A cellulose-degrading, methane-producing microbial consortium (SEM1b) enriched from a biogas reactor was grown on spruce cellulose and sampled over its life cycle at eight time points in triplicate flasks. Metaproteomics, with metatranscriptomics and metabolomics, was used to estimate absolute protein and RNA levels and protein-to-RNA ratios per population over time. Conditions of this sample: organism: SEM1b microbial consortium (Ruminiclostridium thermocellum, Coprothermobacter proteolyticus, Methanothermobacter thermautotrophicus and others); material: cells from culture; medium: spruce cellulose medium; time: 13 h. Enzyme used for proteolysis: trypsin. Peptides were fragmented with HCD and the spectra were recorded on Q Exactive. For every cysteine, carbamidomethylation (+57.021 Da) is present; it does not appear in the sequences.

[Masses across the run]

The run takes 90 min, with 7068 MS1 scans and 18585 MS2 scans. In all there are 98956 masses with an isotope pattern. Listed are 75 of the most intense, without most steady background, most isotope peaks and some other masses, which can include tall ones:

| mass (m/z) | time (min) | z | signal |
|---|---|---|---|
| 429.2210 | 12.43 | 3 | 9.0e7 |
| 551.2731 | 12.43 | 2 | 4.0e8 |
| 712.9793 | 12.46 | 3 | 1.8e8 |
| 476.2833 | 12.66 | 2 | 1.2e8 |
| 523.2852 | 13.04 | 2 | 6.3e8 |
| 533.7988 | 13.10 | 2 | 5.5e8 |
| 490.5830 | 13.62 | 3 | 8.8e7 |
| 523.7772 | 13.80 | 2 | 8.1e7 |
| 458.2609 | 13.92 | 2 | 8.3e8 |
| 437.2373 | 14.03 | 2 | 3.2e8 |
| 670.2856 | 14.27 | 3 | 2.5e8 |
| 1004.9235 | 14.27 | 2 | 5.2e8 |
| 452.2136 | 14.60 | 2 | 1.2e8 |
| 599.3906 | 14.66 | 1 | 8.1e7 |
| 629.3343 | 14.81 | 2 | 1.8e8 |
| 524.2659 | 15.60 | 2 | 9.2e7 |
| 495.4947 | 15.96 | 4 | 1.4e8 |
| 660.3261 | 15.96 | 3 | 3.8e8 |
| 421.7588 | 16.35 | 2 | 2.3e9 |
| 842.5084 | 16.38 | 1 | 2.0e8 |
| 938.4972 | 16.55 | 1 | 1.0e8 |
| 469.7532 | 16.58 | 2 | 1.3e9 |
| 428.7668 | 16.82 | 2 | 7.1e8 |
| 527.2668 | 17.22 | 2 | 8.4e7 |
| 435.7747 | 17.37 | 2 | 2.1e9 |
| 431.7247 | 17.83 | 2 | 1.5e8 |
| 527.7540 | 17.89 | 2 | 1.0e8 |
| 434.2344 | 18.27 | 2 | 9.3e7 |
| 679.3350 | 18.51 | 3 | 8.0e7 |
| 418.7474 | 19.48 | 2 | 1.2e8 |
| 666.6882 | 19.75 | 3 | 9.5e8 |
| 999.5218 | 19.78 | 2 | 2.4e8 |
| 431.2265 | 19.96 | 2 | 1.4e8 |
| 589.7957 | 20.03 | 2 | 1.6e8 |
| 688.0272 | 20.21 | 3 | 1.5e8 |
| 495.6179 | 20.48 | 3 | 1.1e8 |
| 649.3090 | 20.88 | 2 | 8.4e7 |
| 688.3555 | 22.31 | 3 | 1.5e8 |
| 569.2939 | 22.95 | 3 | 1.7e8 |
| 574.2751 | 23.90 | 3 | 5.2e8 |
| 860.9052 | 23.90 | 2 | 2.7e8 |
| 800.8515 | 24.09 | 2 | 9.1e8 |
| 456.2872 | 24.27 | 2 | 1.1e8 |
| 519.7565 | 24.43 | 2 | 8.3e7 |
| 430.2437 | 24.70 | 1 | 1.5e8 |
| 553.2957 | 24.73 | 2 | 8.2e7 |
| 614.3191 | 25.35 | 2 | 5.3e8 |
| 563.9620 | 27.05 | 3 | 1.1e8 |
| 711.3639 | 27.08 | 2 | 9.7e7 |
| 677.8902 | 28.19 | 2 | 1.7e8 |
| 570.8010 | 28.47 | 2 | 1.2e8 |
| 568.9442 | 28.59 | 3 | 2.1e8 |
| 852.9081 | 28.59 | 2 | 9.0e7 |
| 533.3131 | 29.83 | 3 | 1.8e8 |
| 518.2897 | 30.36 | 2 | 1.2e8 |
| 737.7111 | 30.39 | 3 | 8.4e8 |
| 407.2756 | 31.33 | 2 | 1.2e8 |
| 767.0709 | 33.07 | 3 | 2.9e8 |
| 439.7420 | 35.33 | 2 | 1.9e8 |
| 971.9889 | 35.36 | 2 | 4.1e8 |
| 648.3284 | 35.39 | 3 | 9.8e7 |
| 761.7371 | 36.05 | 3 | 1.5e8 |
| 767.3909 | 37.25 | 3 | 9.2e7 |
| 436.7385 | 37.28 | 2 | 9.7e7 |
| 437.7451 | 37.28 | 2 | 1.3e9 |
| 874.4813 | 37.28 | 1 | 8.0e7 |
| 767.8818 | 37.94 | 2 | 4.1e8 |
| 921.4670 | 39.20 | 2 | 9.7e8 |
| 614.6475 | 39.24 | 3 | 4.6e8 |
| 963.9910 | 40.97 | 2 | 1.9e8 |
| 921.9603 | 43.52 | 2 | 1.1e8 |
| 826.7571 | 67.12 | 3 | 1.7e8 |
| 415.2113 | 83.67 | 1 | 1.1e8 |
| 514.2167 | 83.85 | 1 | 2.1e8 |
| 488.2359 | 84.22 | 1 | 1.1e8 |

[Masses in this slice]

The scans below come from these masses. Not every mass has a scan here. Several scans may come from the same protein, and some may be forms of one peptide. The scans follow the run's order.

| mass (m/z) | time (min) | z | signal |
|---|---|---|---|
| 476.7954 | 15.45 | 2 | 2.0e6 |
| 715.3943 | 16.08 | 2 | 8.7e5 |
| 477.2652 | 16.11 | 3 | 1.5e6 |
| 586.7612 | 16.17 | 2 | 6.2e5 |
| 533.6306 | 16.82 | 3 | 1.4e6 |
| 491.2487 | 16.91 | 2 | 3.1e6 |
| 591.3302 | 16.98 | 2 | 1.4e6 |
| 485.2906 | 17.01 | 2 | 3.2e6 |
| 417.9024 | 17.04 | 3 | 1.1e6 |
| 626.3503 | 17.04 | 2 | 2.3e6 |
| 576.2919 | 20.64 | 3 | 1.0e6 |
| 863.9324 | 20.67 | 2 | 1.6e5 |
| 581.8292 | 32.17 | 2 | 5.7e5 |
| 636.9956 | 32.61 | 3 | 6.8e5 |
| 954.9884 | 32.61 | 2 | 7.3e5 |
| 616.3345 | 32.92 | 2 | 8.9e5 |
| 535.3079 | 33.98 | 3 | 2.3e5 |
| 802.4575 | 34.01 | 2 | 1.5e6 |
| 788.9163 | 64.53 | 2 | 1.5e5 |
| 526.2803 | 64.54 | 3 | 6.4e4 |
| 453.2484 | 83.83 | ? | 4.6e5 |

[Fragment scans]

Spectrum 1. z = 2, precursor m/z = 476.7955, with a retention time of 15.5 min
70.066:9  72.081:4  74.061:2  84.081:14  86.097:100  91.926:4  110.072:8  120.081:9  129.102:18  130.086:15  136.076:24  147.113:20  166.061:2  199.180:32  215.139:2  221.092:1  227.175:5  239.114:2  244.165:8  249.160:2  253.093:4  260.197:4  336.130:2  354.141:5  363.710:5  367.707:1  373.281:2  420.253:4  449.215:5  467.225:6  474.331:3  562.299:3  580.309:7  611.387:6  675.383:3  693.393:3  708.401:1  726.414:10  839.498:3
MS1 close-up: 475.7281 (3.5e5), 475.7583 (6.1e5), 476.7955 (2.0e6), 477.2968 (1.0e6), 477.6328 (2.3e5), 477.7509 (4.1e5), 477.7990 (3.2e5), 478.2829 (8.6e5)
Annotated peaks:
* 147.113 = y1 +K
* 260.197 = y2 +L
* 373.281 = y3 +L
* 474.331 = y4 +T
* 611.387 = y5 +H
* 726.414 = y6 +D
* 363.710 = y6²⁺
* 839.498 = y7 +I
* 420.253 = y7²⁺
* 227.175 = b2 +LI
* 580.309 = b5 +DHT
* 693.393 = b6 +L
* 129.102 = y1-H2O
* 130.086 = y1-NH3
* 708.401 = y6-H2O
* 562.299 = b5-H2O
* 675.383 = b6-H2O
* 199.180 = a2
* 215.139 = internal TL
* 239.114 = internal HT
* 253.093 = internal DH
* 336.130 = internal DHT-H2O
* 354.141 = internal DHT
* 467.225 = internal IDHT
* 74.061 = imm. T
* 84.081 = imm. K-NH3
* 86.097 = imm. L/I
* 110.072 = imm. H
Match: LIDHTLLK (almost certain, 99%)
From: Deoxyribose-phosphate aldolase (deoC, B5Y7V3, Coprothermobacter proteolyticus)

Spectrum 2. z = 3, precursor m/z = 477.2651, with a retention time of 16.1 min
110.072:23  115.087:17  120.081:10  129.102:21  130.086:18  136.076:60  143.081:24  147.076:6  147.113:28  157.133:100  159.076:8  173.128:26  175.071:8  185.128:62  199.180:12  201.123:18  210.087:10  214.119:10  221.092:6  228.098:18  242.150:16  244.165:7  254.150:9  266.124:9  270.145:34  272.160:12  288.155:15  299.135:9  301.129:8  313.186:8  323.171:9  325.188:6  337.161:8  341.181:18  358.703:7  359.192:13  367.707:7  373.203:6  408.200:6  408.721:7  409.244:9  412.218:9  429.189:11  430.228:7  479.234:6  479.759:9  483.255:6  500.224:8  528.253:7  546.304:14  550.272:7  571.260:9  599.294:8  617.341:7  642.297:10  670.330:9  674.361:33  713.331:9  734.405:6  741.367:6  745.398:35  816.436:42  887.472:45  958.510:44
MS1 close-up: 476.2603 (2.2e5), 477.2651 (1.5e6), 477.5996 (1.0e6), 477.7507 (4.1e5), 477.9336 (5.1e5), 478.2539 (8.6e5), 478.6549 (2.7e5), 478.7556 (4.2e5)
Annotated peaks:
* 147.113 = y1 +K
* 409.244 = y3 +YV
* 546.304 = y4 +H
* 617.341 = y5 +A
* 674.361 = y6 +G
* 745.398 = y7 +A
* 373.203 = y7²⁺
* 816.436 = y8 +A
* 408.721 = y8²⁺
* 887.472 = y9 +A
* 958.510 = y10 +A
* 479.759 = y10²⁺
* 185.128 = b2 +IA
* 272.160 = b3 +S
* 359.192 = b4 +S
* 129.102 = y1-H2O
* 130.086 = y1-NH3
* 254.150 = b3-H2O
* 341.181 = b4-H2O
* 157.133 = a2
* 244.165 = a3
* 115.087 = internal AA-CO
* 143.081 = internal AA
* 147.076 = internal SS-CO
* 159.076 = internal AS
* 173.128 = internal SI-CO
* 175.071 = internal SS
* 201.123 = internal SI
* 214.119 = internal AAA
* 266.124 = internal GAH
* 270.145 = internal SSI-H2O
* 288.155 = internal SSI
* 301.129 = internal HY
* 337.161 = internal AGAH
* 429.189 = internal GAHY
* 110.072 = imm. H
* 136.076 = imm. Y
Match: IASSIAAAAGAHYVK (almost certain, 99%)
From: Deoxyribose-phosphate aldolase (deoC, B5Y7V3, Coprothermobacter proteolyticus)

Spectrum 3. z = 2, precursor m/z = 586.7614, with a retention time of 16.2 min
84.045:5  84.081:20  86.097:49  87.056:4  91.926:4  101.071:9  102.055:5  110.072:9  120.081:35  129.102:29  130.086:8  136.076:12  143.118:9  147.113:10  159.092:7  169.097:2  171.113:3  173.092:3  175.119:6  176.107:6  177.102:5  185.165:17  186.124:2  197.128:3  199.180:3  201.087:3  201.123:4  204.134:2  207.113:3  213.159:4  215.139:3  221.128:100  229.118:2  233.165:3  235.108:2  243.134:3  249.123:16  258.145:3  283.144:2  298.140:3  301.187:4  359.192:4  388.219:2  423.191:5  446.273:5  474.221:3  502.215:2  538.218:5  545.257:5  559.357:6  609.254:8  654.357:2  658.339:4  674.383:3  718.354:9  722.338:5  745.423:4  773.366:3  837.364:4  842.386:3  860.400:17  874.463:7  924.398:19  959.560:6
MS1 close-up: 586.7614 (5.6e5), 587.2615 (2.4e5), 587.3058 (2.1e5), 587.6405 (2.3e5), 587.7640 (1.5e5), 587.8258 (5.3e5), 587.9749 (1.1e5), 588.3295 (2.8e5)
Annotated peaks:
* 147.113 = y1 +K
* 423.191 = y3 +M(+15.99)E
* 538.218 = y4 +D
* 609.254 = y5 +A
* 722.338 = y6 +L
* 837.364 = y7 +D
* 924.398 = y8 +S
* 249.123 = b2 +TF
* 129.102 = y1-H2O
* 130.086 = y1-NH3
* 258.145 = y2-H2O
* 359.192 = y3-CH4SO
* 474.221 = y4-CH4SO
* 545.257 = y5-CH4SO
* 658.339 = y6-CH4SO
* 773.366 = y7-CH4SO
* 860.400 = y8-CH4SO
* 221.128 = a2
* 201.123 = internal DL-CO
* 207.113 = internal FS-CO
* 229.118 = internal DL
* 235.108 = internal FS
* 84.045 = imm. E-H2O
* 84.081 = imm. K-NH3
* 86.097 = imm. L/I
* 102.055 = imm. E
* 120.081 = imm. F
Match: TFSDLADM(+15.99)EK (almost certain, 99%)
From: Rubrerythrin-related protein (COPRO5265_0119, B5Y6U2, Coprothermobacter proteolyticus)

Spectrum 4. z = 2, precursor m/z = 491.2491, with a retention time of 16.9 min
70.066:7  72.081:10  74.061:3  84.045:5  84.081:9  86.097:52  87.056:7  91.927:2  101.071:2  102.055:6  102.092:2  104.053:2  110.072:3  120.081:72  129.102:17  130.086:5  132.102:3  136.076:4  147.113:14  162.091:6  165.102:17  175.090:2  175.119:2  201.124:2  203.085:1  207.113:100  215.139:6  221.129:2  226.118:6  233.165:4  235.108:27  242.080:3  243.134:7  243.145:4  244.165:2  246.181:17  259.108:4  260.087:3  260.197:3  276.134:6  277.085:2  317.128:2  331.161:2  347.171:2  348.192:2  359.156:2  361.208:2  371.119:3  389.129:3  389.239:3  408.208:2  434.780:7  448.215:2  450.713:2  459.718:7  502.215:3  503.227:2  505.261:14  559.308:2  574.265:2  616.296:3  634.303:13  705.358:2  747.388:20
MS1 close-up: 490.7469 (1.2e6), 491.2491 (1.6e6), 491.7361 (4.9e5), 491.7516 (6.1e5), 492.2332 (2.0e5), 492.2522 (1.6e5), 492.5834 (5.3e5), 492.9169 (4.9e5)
Annotated peaks:
* 147.113 = y1 +K
* 246.181 = y2 +V
* 361.208 = y3 +D
* 505.261 = y5 +GS
* 634.303 = y6 +E
* 747.388 = y7 +L
* 235.108 = b2 +SF
* 348.192 = b3 +L
* 129.102 = y1-H2O
* 130.086 = y1-NH3
* 616.296 = y6-H2O
* 207.113 = a2
* 215.139 = internal LE-CO
* 243.134 = internal LE
* 260.087 = internal GSD
* 359.156 = internal GSDV
* 389.129 = internal EGSD
* 72.081 = imm. V
* 84.045 = imm. E-H2O
* 84.081 = imm. K-NH3
* 86.097 = imm. L/I
* 102.055 = imm. E
* 120.081 = imm. F
Match: SFLEGSDVK (almost certain, 99%)
From: Deoxyribose-phosphate aldolase (deoC, B5Y7V3, Coprothermobacter proteolyticus)

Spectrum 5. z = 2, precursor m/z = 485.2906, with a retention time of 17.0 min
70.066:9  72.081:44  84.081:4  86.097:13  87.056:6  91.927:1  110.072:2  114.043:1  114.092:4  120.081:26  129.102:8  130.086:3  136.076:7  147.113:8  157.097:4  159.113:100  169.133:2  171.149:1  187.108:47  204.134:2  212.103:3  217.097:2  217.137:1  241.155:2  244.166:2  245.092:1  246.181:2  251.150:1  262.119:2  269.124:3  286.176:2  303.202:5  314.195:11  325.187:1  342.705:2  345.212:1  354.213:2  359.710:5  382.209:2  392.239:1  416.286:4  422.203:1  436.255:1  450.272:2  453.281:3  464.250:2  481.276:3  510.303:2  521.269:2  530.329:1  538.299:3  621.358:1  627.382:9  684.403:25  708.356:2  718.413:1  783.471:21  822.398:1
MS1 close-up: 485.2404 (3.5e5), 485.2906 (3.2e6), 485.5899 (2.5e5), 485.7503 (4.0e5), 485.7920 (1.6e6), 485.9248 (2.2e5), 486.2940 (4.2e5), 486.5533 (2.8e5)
Annotated peaks:
* 147.113 = y1 +K
* 246.181 = y2 +V
* 303.202 = y3 +G
* 416.286 = y4 +I
* 530.329 = y5 +N
* 627.382 = y6 +P
* 314.195 = y6²⁺
* 684.403 = y7 +G
* 342.705 = y7²⁺
* 783.471 = y8 +V
* 392.239 = y8²⁺
* 187.108 = b2 +SV
* 286.176 = b3 +V
* 129.102 = y1-H2O
* 130.086 = y1-NH3
* 325.187 = b4-H2O
* 159.113 = a2
* 157.097 = internal VG
* 212.103 = internal PN
* 269.124 = internal GPN
* 382.209 = internal GPNI
* 481.276 = internal PNIGV
* 70.066 = imm. P
* 72.081 = imm. V
* 84.081 = imm. K-NH3
* 86.097 = imm. L/I
* 87.056 = imm. N
Match: SVVGPNIGVK (almost certain, 99%)
From: Deoxyribose-phosphate aldolase (deoC, B5Y7V3, Coprothermobacter proteolyticus)

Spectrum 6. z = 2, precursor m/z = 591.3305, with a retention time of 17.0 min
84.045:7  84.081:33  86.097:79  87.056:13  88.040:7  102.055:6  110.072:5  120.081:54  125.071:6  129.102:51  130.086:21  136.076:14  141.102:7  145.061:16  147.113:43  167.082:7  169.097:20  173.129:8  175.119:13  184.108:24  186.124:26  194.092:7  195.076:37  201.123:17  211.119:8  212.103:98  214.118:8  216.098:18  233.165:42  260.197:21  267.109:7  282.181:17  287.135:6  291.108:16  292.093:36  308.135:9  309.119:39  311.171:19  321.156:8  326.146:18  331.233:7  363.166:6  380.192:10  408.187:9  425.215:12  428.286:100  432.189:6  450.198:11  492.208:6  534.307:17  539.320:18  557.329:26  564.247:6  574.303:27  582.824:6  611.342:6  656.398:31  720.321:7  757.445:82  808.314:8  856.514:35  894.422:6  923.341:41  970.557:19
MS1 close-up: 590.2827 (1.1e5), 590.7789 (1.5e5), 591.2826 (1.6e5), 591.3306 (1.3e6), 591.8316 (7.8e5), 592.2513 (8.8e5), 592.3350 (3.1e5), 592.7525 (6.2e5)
Annotated peaks:
* 147.113 = y1 +K
* 260.197 = y2 +L
* 331.233 = y3 +A
* 428.286 = y4 +P
* 557.329 = y5 +E
* 656.398 = y6 +V
* 757.445 = y7 +T
* 856.514 = y8 +V
* 970.557 = y9 +N
* 534.307 = y10²⁺ +P
* 212.103 = b2 +NP
* 326.146 = b3 +N
* 425.215 = b4 +V
* 129.102 = y1-H2O
* 130.086 = y1-NH3
* 539.320 = y5-H2O
* 194.092 = b2-H2O
* 195.076 = b2-NH3
* 308.135 = b3-H2O
* 309.119 = b3-NH3
* 408.187 = b4-NH3
* 87.056 = a1
* 184.108 = a2
* 141.102 = internal PA-CO
* 169.097 = internal PA
* 173.129 = internal VT-CO
* 186.124 = internal NV-CO
* 201.123 = internal VT
* 214.118 = internal NV
* 282.181 = internal PAL
* 311.171 = internal PNV
* 84.045 = imm. E-H2O
* 84.081 = imm. K-NH3
* 86.097 = imm. L/I
* 102.055 = imm. E
Match: NPNVTVEPALK (almost certain, 99%)
From: Rubrerythrin-related protein (COPRO5265_0119, B5Y6U2, Coprothermobacter proteolyticus)

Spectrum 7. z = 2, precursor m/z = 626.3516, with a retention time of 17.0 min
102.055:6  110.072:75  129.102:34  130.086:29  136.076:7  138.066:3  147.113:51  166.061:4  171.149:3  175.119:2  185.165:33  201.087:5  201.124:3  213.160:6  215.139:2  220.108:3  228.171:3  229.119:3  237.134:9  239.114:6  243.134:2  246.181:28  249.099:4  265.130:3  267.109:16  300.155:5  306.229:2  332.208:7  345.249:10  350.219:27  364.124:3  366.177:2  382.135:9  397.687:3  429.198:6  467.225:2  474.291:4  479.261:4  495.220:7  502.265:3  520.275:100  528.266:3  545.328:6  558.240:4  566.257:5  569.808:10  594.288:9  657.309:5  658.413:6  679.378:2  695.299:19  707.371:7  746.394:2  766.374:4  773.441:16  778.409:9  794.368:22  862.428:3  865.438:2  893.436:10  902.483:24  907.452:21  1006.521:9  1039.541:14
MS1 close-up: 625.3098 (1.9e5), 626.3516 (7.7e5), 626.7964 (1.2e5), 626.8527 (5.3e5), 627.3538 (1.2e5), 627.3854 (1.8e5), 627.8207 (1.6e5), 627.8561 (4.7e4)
Annotated peaks:
* 147.113 = y1 +K
* 246.181 = y2 +V
* 345.249 = y3 +V
* 474.291 = y4 +E
* 545.328 = y5 +A
* 658.413 = y6 +I
* 773.441 = y7 +D
* 902.483 = y8 +E
* 1039.541 = y9 +H
* 520.275 = y9²⁺
* 569.808 = y10²⁺ +V
* 213.160 = b2 +LV
* 350.219 = b3 +H
* 479.261 = b4 +E
* 594.288 = b5 +D
* 707.371 = b6 +I
* 778.409 = b7 +A
* 907.452 = b8 +E
* 1006.521 = b9 +V
* 129.102 = y1-H2O
* 130.086 = y1-NH3
* 228.171 = y2-H2O
* 332.208 = b3-H2O
* 185.165 = a2
* 679.378 = a6
* 201.087 = internal AE
* 201.124 = internal DI-CO
* 229.119 = internal DI
* 237.134 = internal VH
* 239.114 = internal HE-CO
* 249.099 = internal HE-H2O
* 267.109 = internal HE
* 300.155 = internal DIA
* 364.124 = internal HED-H2O
* 366.177 = internal VHE
* 382.135 = internal HED
* 429.198 = internal EDIA
* 495.220 = internal HEDI
* 102.055 = imm. E
* 110.072 = imm. H
Match: LVHEDIAEVVK (almost certain, 99%)
From: Deoxyribose-phosphate aldolase (deoC, B5Y7V3, Coprothermobacter proteolyticus)

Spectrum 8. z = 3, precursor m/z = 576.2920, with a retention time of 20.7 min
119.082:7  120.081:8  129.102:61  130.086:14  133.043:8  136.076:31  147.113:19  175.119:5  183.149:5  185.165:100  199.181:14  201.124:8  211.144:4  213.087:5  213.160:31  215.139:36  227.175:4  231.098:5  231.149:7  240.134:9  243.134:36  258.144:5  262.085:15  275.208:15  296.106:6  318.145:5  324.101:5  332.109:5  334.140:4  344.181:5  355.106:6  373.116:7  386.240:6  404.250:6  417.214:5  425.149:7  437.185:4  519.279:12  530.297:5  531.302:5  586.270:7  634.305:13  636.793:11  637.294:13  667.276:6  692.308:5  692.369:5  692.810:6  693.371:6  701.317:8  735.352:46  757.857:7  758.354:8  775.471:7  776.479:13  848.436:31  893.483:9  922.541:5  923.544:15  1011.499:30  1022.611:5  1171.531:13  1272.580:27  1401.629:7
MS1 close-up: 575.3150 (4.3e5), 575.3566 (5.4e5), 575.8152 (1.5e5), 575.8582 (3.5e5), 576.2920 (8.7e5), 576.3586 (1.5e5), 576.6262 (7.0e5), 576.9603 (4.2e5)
Annotated peaks:
* 147.113 = y1 +K
* 275.208 = y2 +K
* 404.250 = y3 +E
* 519.279 = y4 +D
* 634.305 = y5 +D
* 735.352 = y6 +T
* 848.436 = y7 +L
* 1011.499 = y8 +Y
* 1171.531 = y9 +C
* 586.270 = y9²⁺
* 1272.580 = y10 +T
* 636.793 = y10²⁺
* 1401.629 = y11 +E
* 701.317 = y11²⁺
* 757.857 = y12²⁺ +I
* 213.160 = b2 +VI
* 129.102 = y1-H2O
* 130.086 = y1-NH3
* 386.240 = y3-H2O
* 692.308 = y11-H2O²⁺
* 185.165 = a2
* 199.181 = internal II-CO
* 213.087 = internal ET-H2O
* 215.139 = internal LT
* 227.175 = internal II
* 231.098 = internal ET
* 240.134 = internal EK-H2O
* 243.134 = internal IE
* 258.144 = internal EK
* 262.085 = internal TC
* 296.106 = internal CY-CO
* 324.101 = internal CY
* 332.109 = internal TDD
* 344.181 = internal IET
* 425.149 = internal TCY
* 437.185 = internal CYL
* 133.043 = imm. C(cam)
* 136.076 = imm. Y
* 637.294 = y10²⁺ 13C
* 692.810 = y11-H2O²⁺ 13C
* 758.354 = y12²⁺ 13C
Match: VIIETCYLTDDEKK (almost certain, 99%)
From: Deoxyribose-phosphate aldolase (deoC, B5Y7V3, Coprothermobacter proteolyticus)

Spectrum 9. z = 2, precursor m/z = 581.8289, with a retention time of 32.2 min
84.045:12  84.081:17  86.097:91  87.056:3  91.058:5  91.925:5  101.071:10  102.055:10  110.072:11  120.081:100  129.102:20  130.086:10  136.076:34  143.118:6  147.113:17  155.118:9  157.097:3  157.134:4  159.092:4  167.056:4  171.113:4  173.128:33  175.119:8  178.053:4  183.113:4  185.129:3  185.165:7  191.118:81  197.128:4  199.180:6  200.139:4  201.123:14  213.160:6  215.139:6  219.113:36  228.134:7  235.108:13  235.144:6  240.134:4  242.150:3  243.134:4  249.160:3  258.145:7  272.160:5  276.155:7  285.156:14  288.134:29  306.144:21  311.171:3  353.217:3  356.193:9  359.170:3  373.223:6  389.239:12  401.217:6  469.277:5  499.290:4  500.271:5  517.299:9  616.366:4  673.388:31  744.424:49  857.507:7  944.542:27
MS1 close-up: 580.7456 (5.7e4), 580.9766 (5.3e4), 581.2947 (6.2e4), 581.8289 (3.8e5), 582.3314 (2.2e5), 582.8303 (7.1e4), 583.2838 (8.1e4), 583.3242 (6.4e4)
Annotated peaks:
* 147.113 = y1 +K
* 276.155 = y2 +E
* 389.239 = y3 +I
* 517.299 = y4 +Q
* 616.366 = y5 +V
* 673.388 = y6 +G
* 744.424 = y7 +A
* 857.507 = y8 +I
* 944.542 = y9 +S
* 219.113 = b2 +AF
* 306.144 = b3 +S
* 129.102 = y1-H2O
* 130.086 = y1-NH3
* 258.145 = y2-H2O
* 499.290 = y4-H2O
* 500.271 = y4-NH3
* 288.134 = b3-H2O
* 401.217 = b4-H2O
* 191.118 = a2
* 157.097 = internal GV
* 157.134 = internal IA-CO
* 173.128 = internal SI-CO
* 183.113 = internal SI-H2O
* 185.129 = internal IA
* 200.139 = internal VQ-CO
* 201.123 = internal SI
* 215.139 = internal IE-CO
* 228.134 = internal VQ
* 235.108 = internal FS
* 242.150 = internal QI
* 243.134 = internal IE
* 272.160 = internal SIA
* 285.156 = internal GVQ
* 356.193 = internal AGVQ
* 84.045 = imm. E-H2O
* 84.081 = imm. K-NH3
* 86.097 = imm. L/I
* 101.071 = imm. Q
* 102.055 = imm. E
* 120.081 = imm. F
Match: AFSIAGVQIEK (almost certain, 99%)
From: Class II aldolase/adducin family protein (HA285_07030, A0A7J4MX77, Methanothermobacter thermautotrophicus)

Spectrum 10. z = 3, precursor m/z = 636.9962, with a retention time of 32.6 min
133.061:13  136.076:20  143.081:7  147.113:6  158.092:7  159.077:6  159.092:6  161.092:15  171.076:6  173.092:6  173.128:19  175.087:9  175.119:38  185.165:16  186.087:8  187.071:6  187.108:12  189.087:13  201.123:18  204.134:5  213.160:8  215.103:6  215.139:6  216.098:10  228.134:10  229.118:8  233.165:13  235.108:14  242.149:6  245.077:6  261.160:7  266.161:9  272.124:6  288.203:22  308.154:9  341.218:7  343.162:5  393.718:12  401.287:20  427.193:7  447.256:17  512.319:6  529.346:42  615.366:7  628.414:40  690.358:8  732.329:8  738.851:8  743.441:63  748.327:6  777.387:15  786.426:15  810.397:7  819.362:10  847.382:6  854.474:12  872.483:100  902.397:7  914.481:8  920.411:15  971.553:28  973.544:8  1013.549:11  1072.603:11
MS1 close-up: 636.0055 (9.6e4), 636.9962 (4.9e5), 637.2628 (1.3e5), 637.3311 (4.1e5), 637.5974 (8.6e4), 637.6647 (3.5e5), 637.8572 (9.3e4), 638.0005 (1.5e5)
Annotated peaks:
* 175.119 = y1 +R
* 288.203 = y2 +I
* 401.287 = y3 +L
* 529.346 = y4 +Q
* 628.414 = y5 +V
* 743.441 = y6 +D
* 872.483 = y7 +E
* 971.553 = y8 +V
* 1072.603 = y9 +T
* 189.087 = b2 +TS
* 158.092 = y1-NH3
* 512.319 = y4-NH3
* 854.474 = y7-H2O
* 171.076 = b2-H2O
* 272.124 = b3-H2O
* 748.327 = b9-H2O
* 819.362 = b10-H2O
* 920.411 = b11-H2O
* 161.092 = a2
* 159.077 = internal TG
* 173.092 = internal AT
* 173.128 = internal TV-CO
* 186.087 = internal GGA
* 187.108 = internal DV-CO
* 201.123 = internal TV
* 215.103 = internal DV
* 216.098 = internal GTG
* 228.134 = internal VQ
* 229.118 = internal VE
* 242.149 = internal QL
* 245.077 = internal ED
* 341.218 = internal VQL
* 343.162 = internal DVQ
Match: TSTGFGTGGATVEDVQLIR (almost certain, 99%)
From: Deoxyribose-phosphate aldolase (deoC, B5Y7V3, Coprothermobacter proteolyticus)

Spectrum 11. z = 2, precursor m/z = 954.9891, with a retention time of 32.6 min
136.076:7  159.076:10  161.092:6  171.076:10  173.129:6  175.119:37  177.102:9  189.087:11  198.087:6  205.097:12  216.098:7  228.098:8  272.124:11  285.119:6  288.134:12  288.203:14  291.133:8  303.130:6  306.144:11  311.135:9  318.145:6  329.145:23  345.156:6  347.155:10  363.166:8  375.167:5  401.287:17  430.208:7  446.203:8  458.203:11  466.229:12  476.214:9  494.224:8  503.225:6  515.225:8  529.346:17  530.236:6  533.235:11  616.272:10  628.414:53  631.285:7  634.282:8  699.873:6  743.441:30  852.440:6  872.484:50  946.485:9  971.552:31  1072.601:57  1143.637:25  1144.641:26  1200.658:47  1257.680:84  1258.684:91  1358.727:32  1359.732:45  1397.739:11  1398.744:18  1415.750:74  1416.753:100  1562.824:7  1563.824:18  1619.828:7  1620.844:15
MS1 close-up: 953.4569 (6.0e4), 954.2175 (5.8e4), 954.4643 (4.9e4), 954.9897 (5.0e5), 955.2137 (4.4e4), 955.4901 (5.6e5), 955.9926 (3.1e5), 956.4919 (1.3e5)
Same neutral mass as scan 10, at another charge and at about the same time. Recurring here: scan 10's y2, y3, y4, y5, y6, y7, y8 and y9.
Annotated peaks:
* 175.119 = y1 +R
* 288.203 = y2 +I
* 401.287 = y3 +L
* 529.346 = y4 +Q
* 628.414 = y5 +V
* 743.441 = y6 +D
* 872.484 = y7 +E
* 971.552 = y8 +V
* 1072.601 = y9 +T
* 1143.637 = y10 +A
* 1200.658 = y11 +G
* 1257.680 = y12 +G
* 1358.727 = y13 +T
* 1415.750 = y14 +G
* 1562.824 = y15 +F
* 1619.828 = y16 +G
* 189.087 = b2 +TS
* 347.155 = b4 +TG
* 494.224 = b5 +F
* 1397.739 = y14-H2O
* 852.440 = y17-NH3²⁺
* 171.076 = b2-H2O
* 272.124 = b3-H2O
* 329.145 = b4-H2O
* 476.214 = b5-H2O
* 533.235 = b6-H2O
* 634.282 = b7-H2O
* 161.092 = a2
* 466.229 = a5
* 159.076 = internal TG
* 177.102 = internal GF-CO
* 198.087 = internal GTG-H2O
* 205.097 = internal GF
* 216.098 = internal GTG
* 288.134 = internal TGF-H2O
* 306.144 = internal TGF
* 363.166 = internal TGFG
* 1144.641 = y10 13C
* 1258.684 = y12 13C
* 1359.732 = y13 13C
* 1416.753 = y14 13C
Match: TSTGFGTGGATVEDVQLIR (almost certain, 99%)
From: Deoxyribose-phosphate aldolase (deoC, B5Y7V3, Coprothermobacter proteolyticus)

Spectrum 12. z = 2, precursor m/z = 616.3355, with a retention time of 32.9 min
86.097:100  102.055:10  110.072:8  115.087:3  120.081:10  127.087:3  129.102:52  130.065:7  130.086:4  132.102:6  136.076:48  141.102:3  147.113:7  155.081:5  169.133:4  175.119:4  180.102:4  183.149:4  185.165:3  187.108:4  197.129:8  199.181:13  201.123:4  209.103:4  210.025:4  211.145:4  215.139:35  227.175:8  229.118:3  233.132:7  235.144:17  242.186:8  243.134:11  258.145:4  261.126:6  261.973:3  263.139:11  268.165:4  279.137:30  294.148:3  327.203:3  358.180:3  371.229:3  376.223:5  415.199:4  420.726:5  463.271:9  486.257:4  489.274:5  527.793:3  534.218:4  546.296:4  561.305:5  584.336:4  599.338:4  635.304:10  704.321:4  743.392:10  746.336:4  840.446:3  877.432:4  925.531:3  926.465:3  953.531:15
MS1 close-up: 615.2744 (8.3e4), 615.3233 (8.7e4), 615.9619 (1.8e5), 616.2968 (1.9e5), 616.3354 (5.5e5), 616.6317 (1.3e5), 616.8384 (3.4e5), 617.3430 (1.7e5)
Annotated peaks:
* 132.102 = y1 +L
* 279.137 = y2 +M(+15.99)
* 489.274 = y4 +PL
* 546.296 = y5 +G
* 242.186 = b2 +LK
* 371.229 = b3 +E
* 486.257 = b4 +D
* 599.338 = b5 +L
* 743.392 = b7 +SG
* 840.446 = b8 +P
* 420.726 = b8²⁺
* 953.531 = b9 +L
* 215.139 = y2-CH4SO
* 261.126 = y2-H2O
* 925.531 = a9
* 584.336 = precursor-CH4SO²⁺
* 258.145 = internal LSG
* 268.165 = internal GPL
* 358.180 = internal PLM(+15.99)
* 415.199 = internal GPLM(+15.99)
* 86.097 = imm. L/I
* 102.055 = imm. E
Match: LKEDLSGPLM(+15.99)L (almost certain, 99%)
From: Rubrerythrin-related protein (COPRO5265_0119, B5Y6U2, Coprothermobacter proteolyticus)

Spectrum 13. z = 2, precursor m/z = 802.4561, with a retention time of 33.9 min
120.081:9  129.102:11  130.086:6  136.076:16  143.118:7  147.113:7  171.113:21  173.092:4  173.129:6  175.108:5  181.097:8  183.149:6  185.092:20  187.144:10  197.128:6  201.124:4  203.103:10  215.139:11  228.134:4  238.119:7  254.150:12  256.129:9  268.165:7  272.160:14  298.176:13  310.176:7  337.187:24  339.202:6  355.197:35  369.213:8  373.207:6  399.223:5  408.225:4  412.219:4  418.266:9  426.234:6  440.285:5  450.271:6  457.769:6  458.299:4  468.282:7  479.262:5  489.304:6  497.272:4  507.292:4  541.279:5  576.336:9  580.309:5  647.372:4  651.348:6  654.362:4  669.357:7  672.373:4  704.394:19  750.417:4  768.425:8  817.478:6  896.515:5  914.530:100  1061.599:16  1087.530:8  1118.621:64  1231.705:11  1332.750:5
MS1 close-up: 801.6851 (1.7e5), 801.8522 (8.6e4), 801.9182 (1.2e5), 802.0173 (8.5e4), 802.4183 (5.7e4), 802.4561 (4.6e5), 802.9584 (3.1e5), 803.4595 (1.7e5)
Annotated peaks:
* 147.113 = y1 +K
* 418.266 = y4 +TAV
* 489.304 = y5 +A
* 576.336 = y6 +S
* 647.372 = y7 +A
* 704.394 = y8 +G
* 817.478 = y9 +L
* 914.530 = y10 +P
* 457.769 = y10²⁺
* 1061.599 = y11 +F
* 1118.621 = y12 +G
* 1231.705 = y13 +I
* 1332.750 = y14 +T
* 171.113 = b2 +VA
* 272.160 = b3 +T
* 373.207 = b4 +T
* 129.102 = y1-H2O
* 130.086 = y1-NH3
* 896.515 = y10-H2O
* 254.150 = b3-H2O
* 355.197 = b4-H2O
* 468.282 = b5-H2O
* 672.373 = b7-H2O
* 143.118 = a2
* 173.092 = internal AT
* 175.108 = internal TT-CO
* 185.092 = internal TT-H2O
* 187.144 = internal TI-CO
* 197.128 = internal TI-H2O
* 203.103 = internal TT
* 215.139 = internal TI
* 268.165 = internal PLG
* 339.202 = internal PLGA
* 426.234 = internal PLGAS
* 497.272 = internal PLGASA
* 120.081 = imm. F
Match: VATTIGFPLGASATAVK (almost certain, 99%)
From: Deoxyribose-phosphate aldolase (deoC, B5Y7V3, Coprothermobacter proteolyticus)

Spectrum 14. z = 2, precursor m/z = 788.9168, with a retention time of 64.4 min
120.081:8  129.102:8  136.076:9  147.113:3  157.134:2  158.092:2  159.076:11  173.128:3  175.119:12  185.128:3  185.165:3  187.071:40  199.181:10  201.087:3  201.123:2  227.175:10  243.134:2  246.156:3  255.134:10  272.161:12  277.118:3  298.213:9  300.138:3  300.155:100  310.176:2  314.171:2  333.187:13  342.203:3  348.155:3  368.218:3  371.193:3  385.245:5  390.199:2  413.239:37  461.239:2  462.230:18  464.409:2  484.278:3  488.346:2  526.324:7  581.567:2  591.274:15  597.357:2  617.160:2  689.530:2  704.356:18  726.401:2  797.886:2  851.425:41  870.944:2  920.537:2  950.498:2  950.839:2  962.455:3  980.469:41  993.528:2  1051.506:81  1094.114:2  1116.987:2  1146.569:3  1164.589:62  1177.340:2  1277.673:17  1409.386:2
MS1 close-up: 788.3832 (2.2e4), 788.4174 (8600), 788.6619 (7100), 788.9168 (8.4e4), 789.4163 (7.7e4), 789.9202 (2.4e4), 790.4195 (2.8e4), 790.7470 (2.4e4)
Annotated peaks:
* 175.119 = y1 +R
* 246.156 = y2 +A
* 333.187 = y3 +S
* 462.230 = y4 +E
* 591.274 = y5 +E
* 704.356 = y6 +I
* 851.425 = y7 +F
* 980.469 = y8 +E
* 1051.506 = y9 +A
* 1164.589 = y10 +L
* 1277.673 = y11 +L
* 187.071 = b2 +DA
* 300.155 = b3 +L
* 413.239 = b4 +L
* 526.324 = b5 +L
* 597.357 = b6 +A
* 726.401 = b7 +E
* 158.092 = y1-NH3
* 962.455 = y8-H2O
* 1146.569 = y10-H2O
* 159.076 = a2
* 272.161 = a3
* 385.245 = a4
* 157.134 = internal AL-CO
* 185.128 = internal AL
* 199.181 = internal LL-CO
* 201.087 = internal AE
* 227.175 = internal LL
* 243.134 = internal IE
* 277.118 = internal EF
* 298.213 = internal ALL
* 314.171 = internal LAE
* 348.155 = internal AEF
* 390.199 = internal EFI
* 461.239 = internal LAEF
* 120.081 = imm. F
Match: DALLLAEFIEESAR (almost certain, 99%)
From: Class II aldolase/adducin family protein (HA285_07030, A0A7J4MX77, Methanothermobacter thermautotrophicus)

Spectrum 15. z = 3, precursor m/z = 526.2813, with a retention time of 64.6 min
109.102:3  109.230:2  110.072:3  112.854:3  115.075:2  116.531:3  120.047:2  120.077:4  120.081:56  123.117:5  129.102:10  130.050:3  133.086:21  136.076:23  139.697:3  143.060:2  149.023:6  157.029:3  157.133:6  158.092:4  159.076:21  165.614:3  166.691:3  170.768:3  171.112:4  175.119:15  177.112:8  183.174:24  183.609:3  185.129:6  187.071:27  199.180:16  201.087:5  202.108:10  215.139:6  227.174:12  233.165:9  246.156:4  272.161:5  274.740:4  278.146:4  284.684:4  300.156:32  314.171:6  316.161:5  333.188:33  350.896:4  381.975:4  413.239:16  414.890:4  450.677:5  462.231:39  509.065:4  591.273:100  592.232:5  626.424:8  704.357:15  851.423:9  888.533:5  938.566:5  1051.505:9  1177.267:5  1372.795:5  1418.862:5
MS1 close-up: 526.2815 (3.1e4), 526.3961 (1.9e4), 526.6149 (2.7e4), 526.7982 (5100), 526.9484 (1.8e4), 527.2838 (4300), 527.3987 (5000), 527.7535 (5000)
Same neutral mass as scan 14, at another charge and at about the same time. Shared peaks include that scan's y1, y2, y3, y4, y5, y6, y7 and y9.
Annotated peaks:
* 175.119 = y1 +R
* 246.156 = y2 +A
* 333.188 = y3 +S
* 462.231 = y4 +E
* 591.273 = y5 +E
* 704.357 = y6 +I
* 851.423 = y7 +F
* 1051.505 = y9 +AE
* 187.071 = b2 +DA
* 300.156 = b3 +L
* 413.239 = b4 +L
* 158.092 = y1-NH3
* 316.161 = y3-NH3
* 159.076 = a2
* 272.161 = a3
* 157.133 = internal AL-CO
* 185.129 = internal AL
* 199.180 = internal LL-CO
* 201.087 = internal AE
* 227.174 = internal LL
* 314.171 = internal LAE
* 120.081 = imm. F
Match: DALLLAEFIEESAR (almost certain, 99%)
From: Class II aldolase/adducin family protein (HA285_07030, A0A7J4MX77, Methanothermobacter thermautotrophicus)

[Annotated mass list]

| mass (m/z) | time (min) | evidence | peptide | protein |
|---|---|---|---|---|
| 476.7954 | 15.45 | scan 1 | LIDHTLLK | deoC |
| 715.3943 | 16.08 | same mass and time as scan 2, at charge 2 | IASSIAAAAGAHYVK | deoC |
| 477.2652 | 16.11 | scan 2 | IASSIAAAAGAHYVK | deoC |
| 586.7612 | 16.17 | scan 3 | TFSDLADM(+15.99)EK | Rubrerythrin-related protein (B5Y6U2) |
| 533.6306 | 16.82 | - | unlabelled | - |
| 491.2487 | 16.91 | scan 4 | SFLEGSDVK | deoC |
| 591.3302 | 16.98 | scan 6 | NPNVTVEPALK | Rubrerythrin-related protein (B5Y6U2) |
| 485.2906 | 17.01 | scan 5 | SVVGPNIGVK | deoC |
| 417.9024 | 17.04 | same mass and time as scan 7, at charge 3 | LVHEDIAEVVK | deoC |
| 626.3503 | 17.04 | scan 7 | LVHEDIAEVVK | deoC |
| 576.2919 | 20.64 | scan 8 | VIIETCYLTDDEKK | deoC |
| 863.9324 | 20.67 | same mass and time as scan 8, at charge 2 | VIIETCYLTDDEKK | deoC |
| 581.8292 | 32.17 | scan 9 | AFSIAGVQIEK | Class II aldolase/adducin family protein (A0A7J4MX77) |
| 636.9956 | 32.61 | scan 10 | TSTGFGTGGATVEDVQLIR | deoC |
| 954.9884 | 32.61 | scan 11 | TSTGFGTGGATVEDVQLIR | deoC |
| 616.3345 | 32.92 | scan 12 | LKEDLSGPLM(+15.99)L | Rubrerythrin-related protein (B5Y6U2) |
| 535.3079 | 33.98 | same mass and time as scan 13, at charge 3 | VATTIGFPLGASATAVK | deoC |
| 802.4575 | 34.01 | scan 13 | VATTIGFPLGASATAVK | deoC |
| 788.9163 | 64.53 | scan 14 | DALLLAEFIEESAR | Class II aldolase/adducin family protein (A0A7J4MX77) |
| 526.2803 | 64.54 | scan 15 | DALLLAEFIEESAR | Class II aldolase/adducin family protein (A0A7J4MX77) |
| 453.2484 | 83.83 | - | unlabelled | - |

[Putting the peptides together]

- Scans 1, 2, 4, 5, 7, 8, 10, 11 and 13: 8 peptides of Deoxyribose-phosphate aldolase (deoC, B5Y7V3, Coprothermobacter proteolyticus). These scans cover residues 6-13, 48-73, 104-114 and 123-180 of its 219 residues.
- Scans 3, 6 and 12: 3 peptides of Rubrerythrin-related protein (COPRO5265_0119, B5Y6U2, Coprothermobacter proteolyticus). These scans cover residues 71-81, 127-136 and 149-159 of its 159 residues.
- Scans 9, 14 and 15: 2 peptides of Class II aldolase/adducin family protein (HA285_07030, A0A7J4MX77, Methanothermobacter thermautotrophicus). These scans cover residues 100-110 and 165-178 of its 191 residues.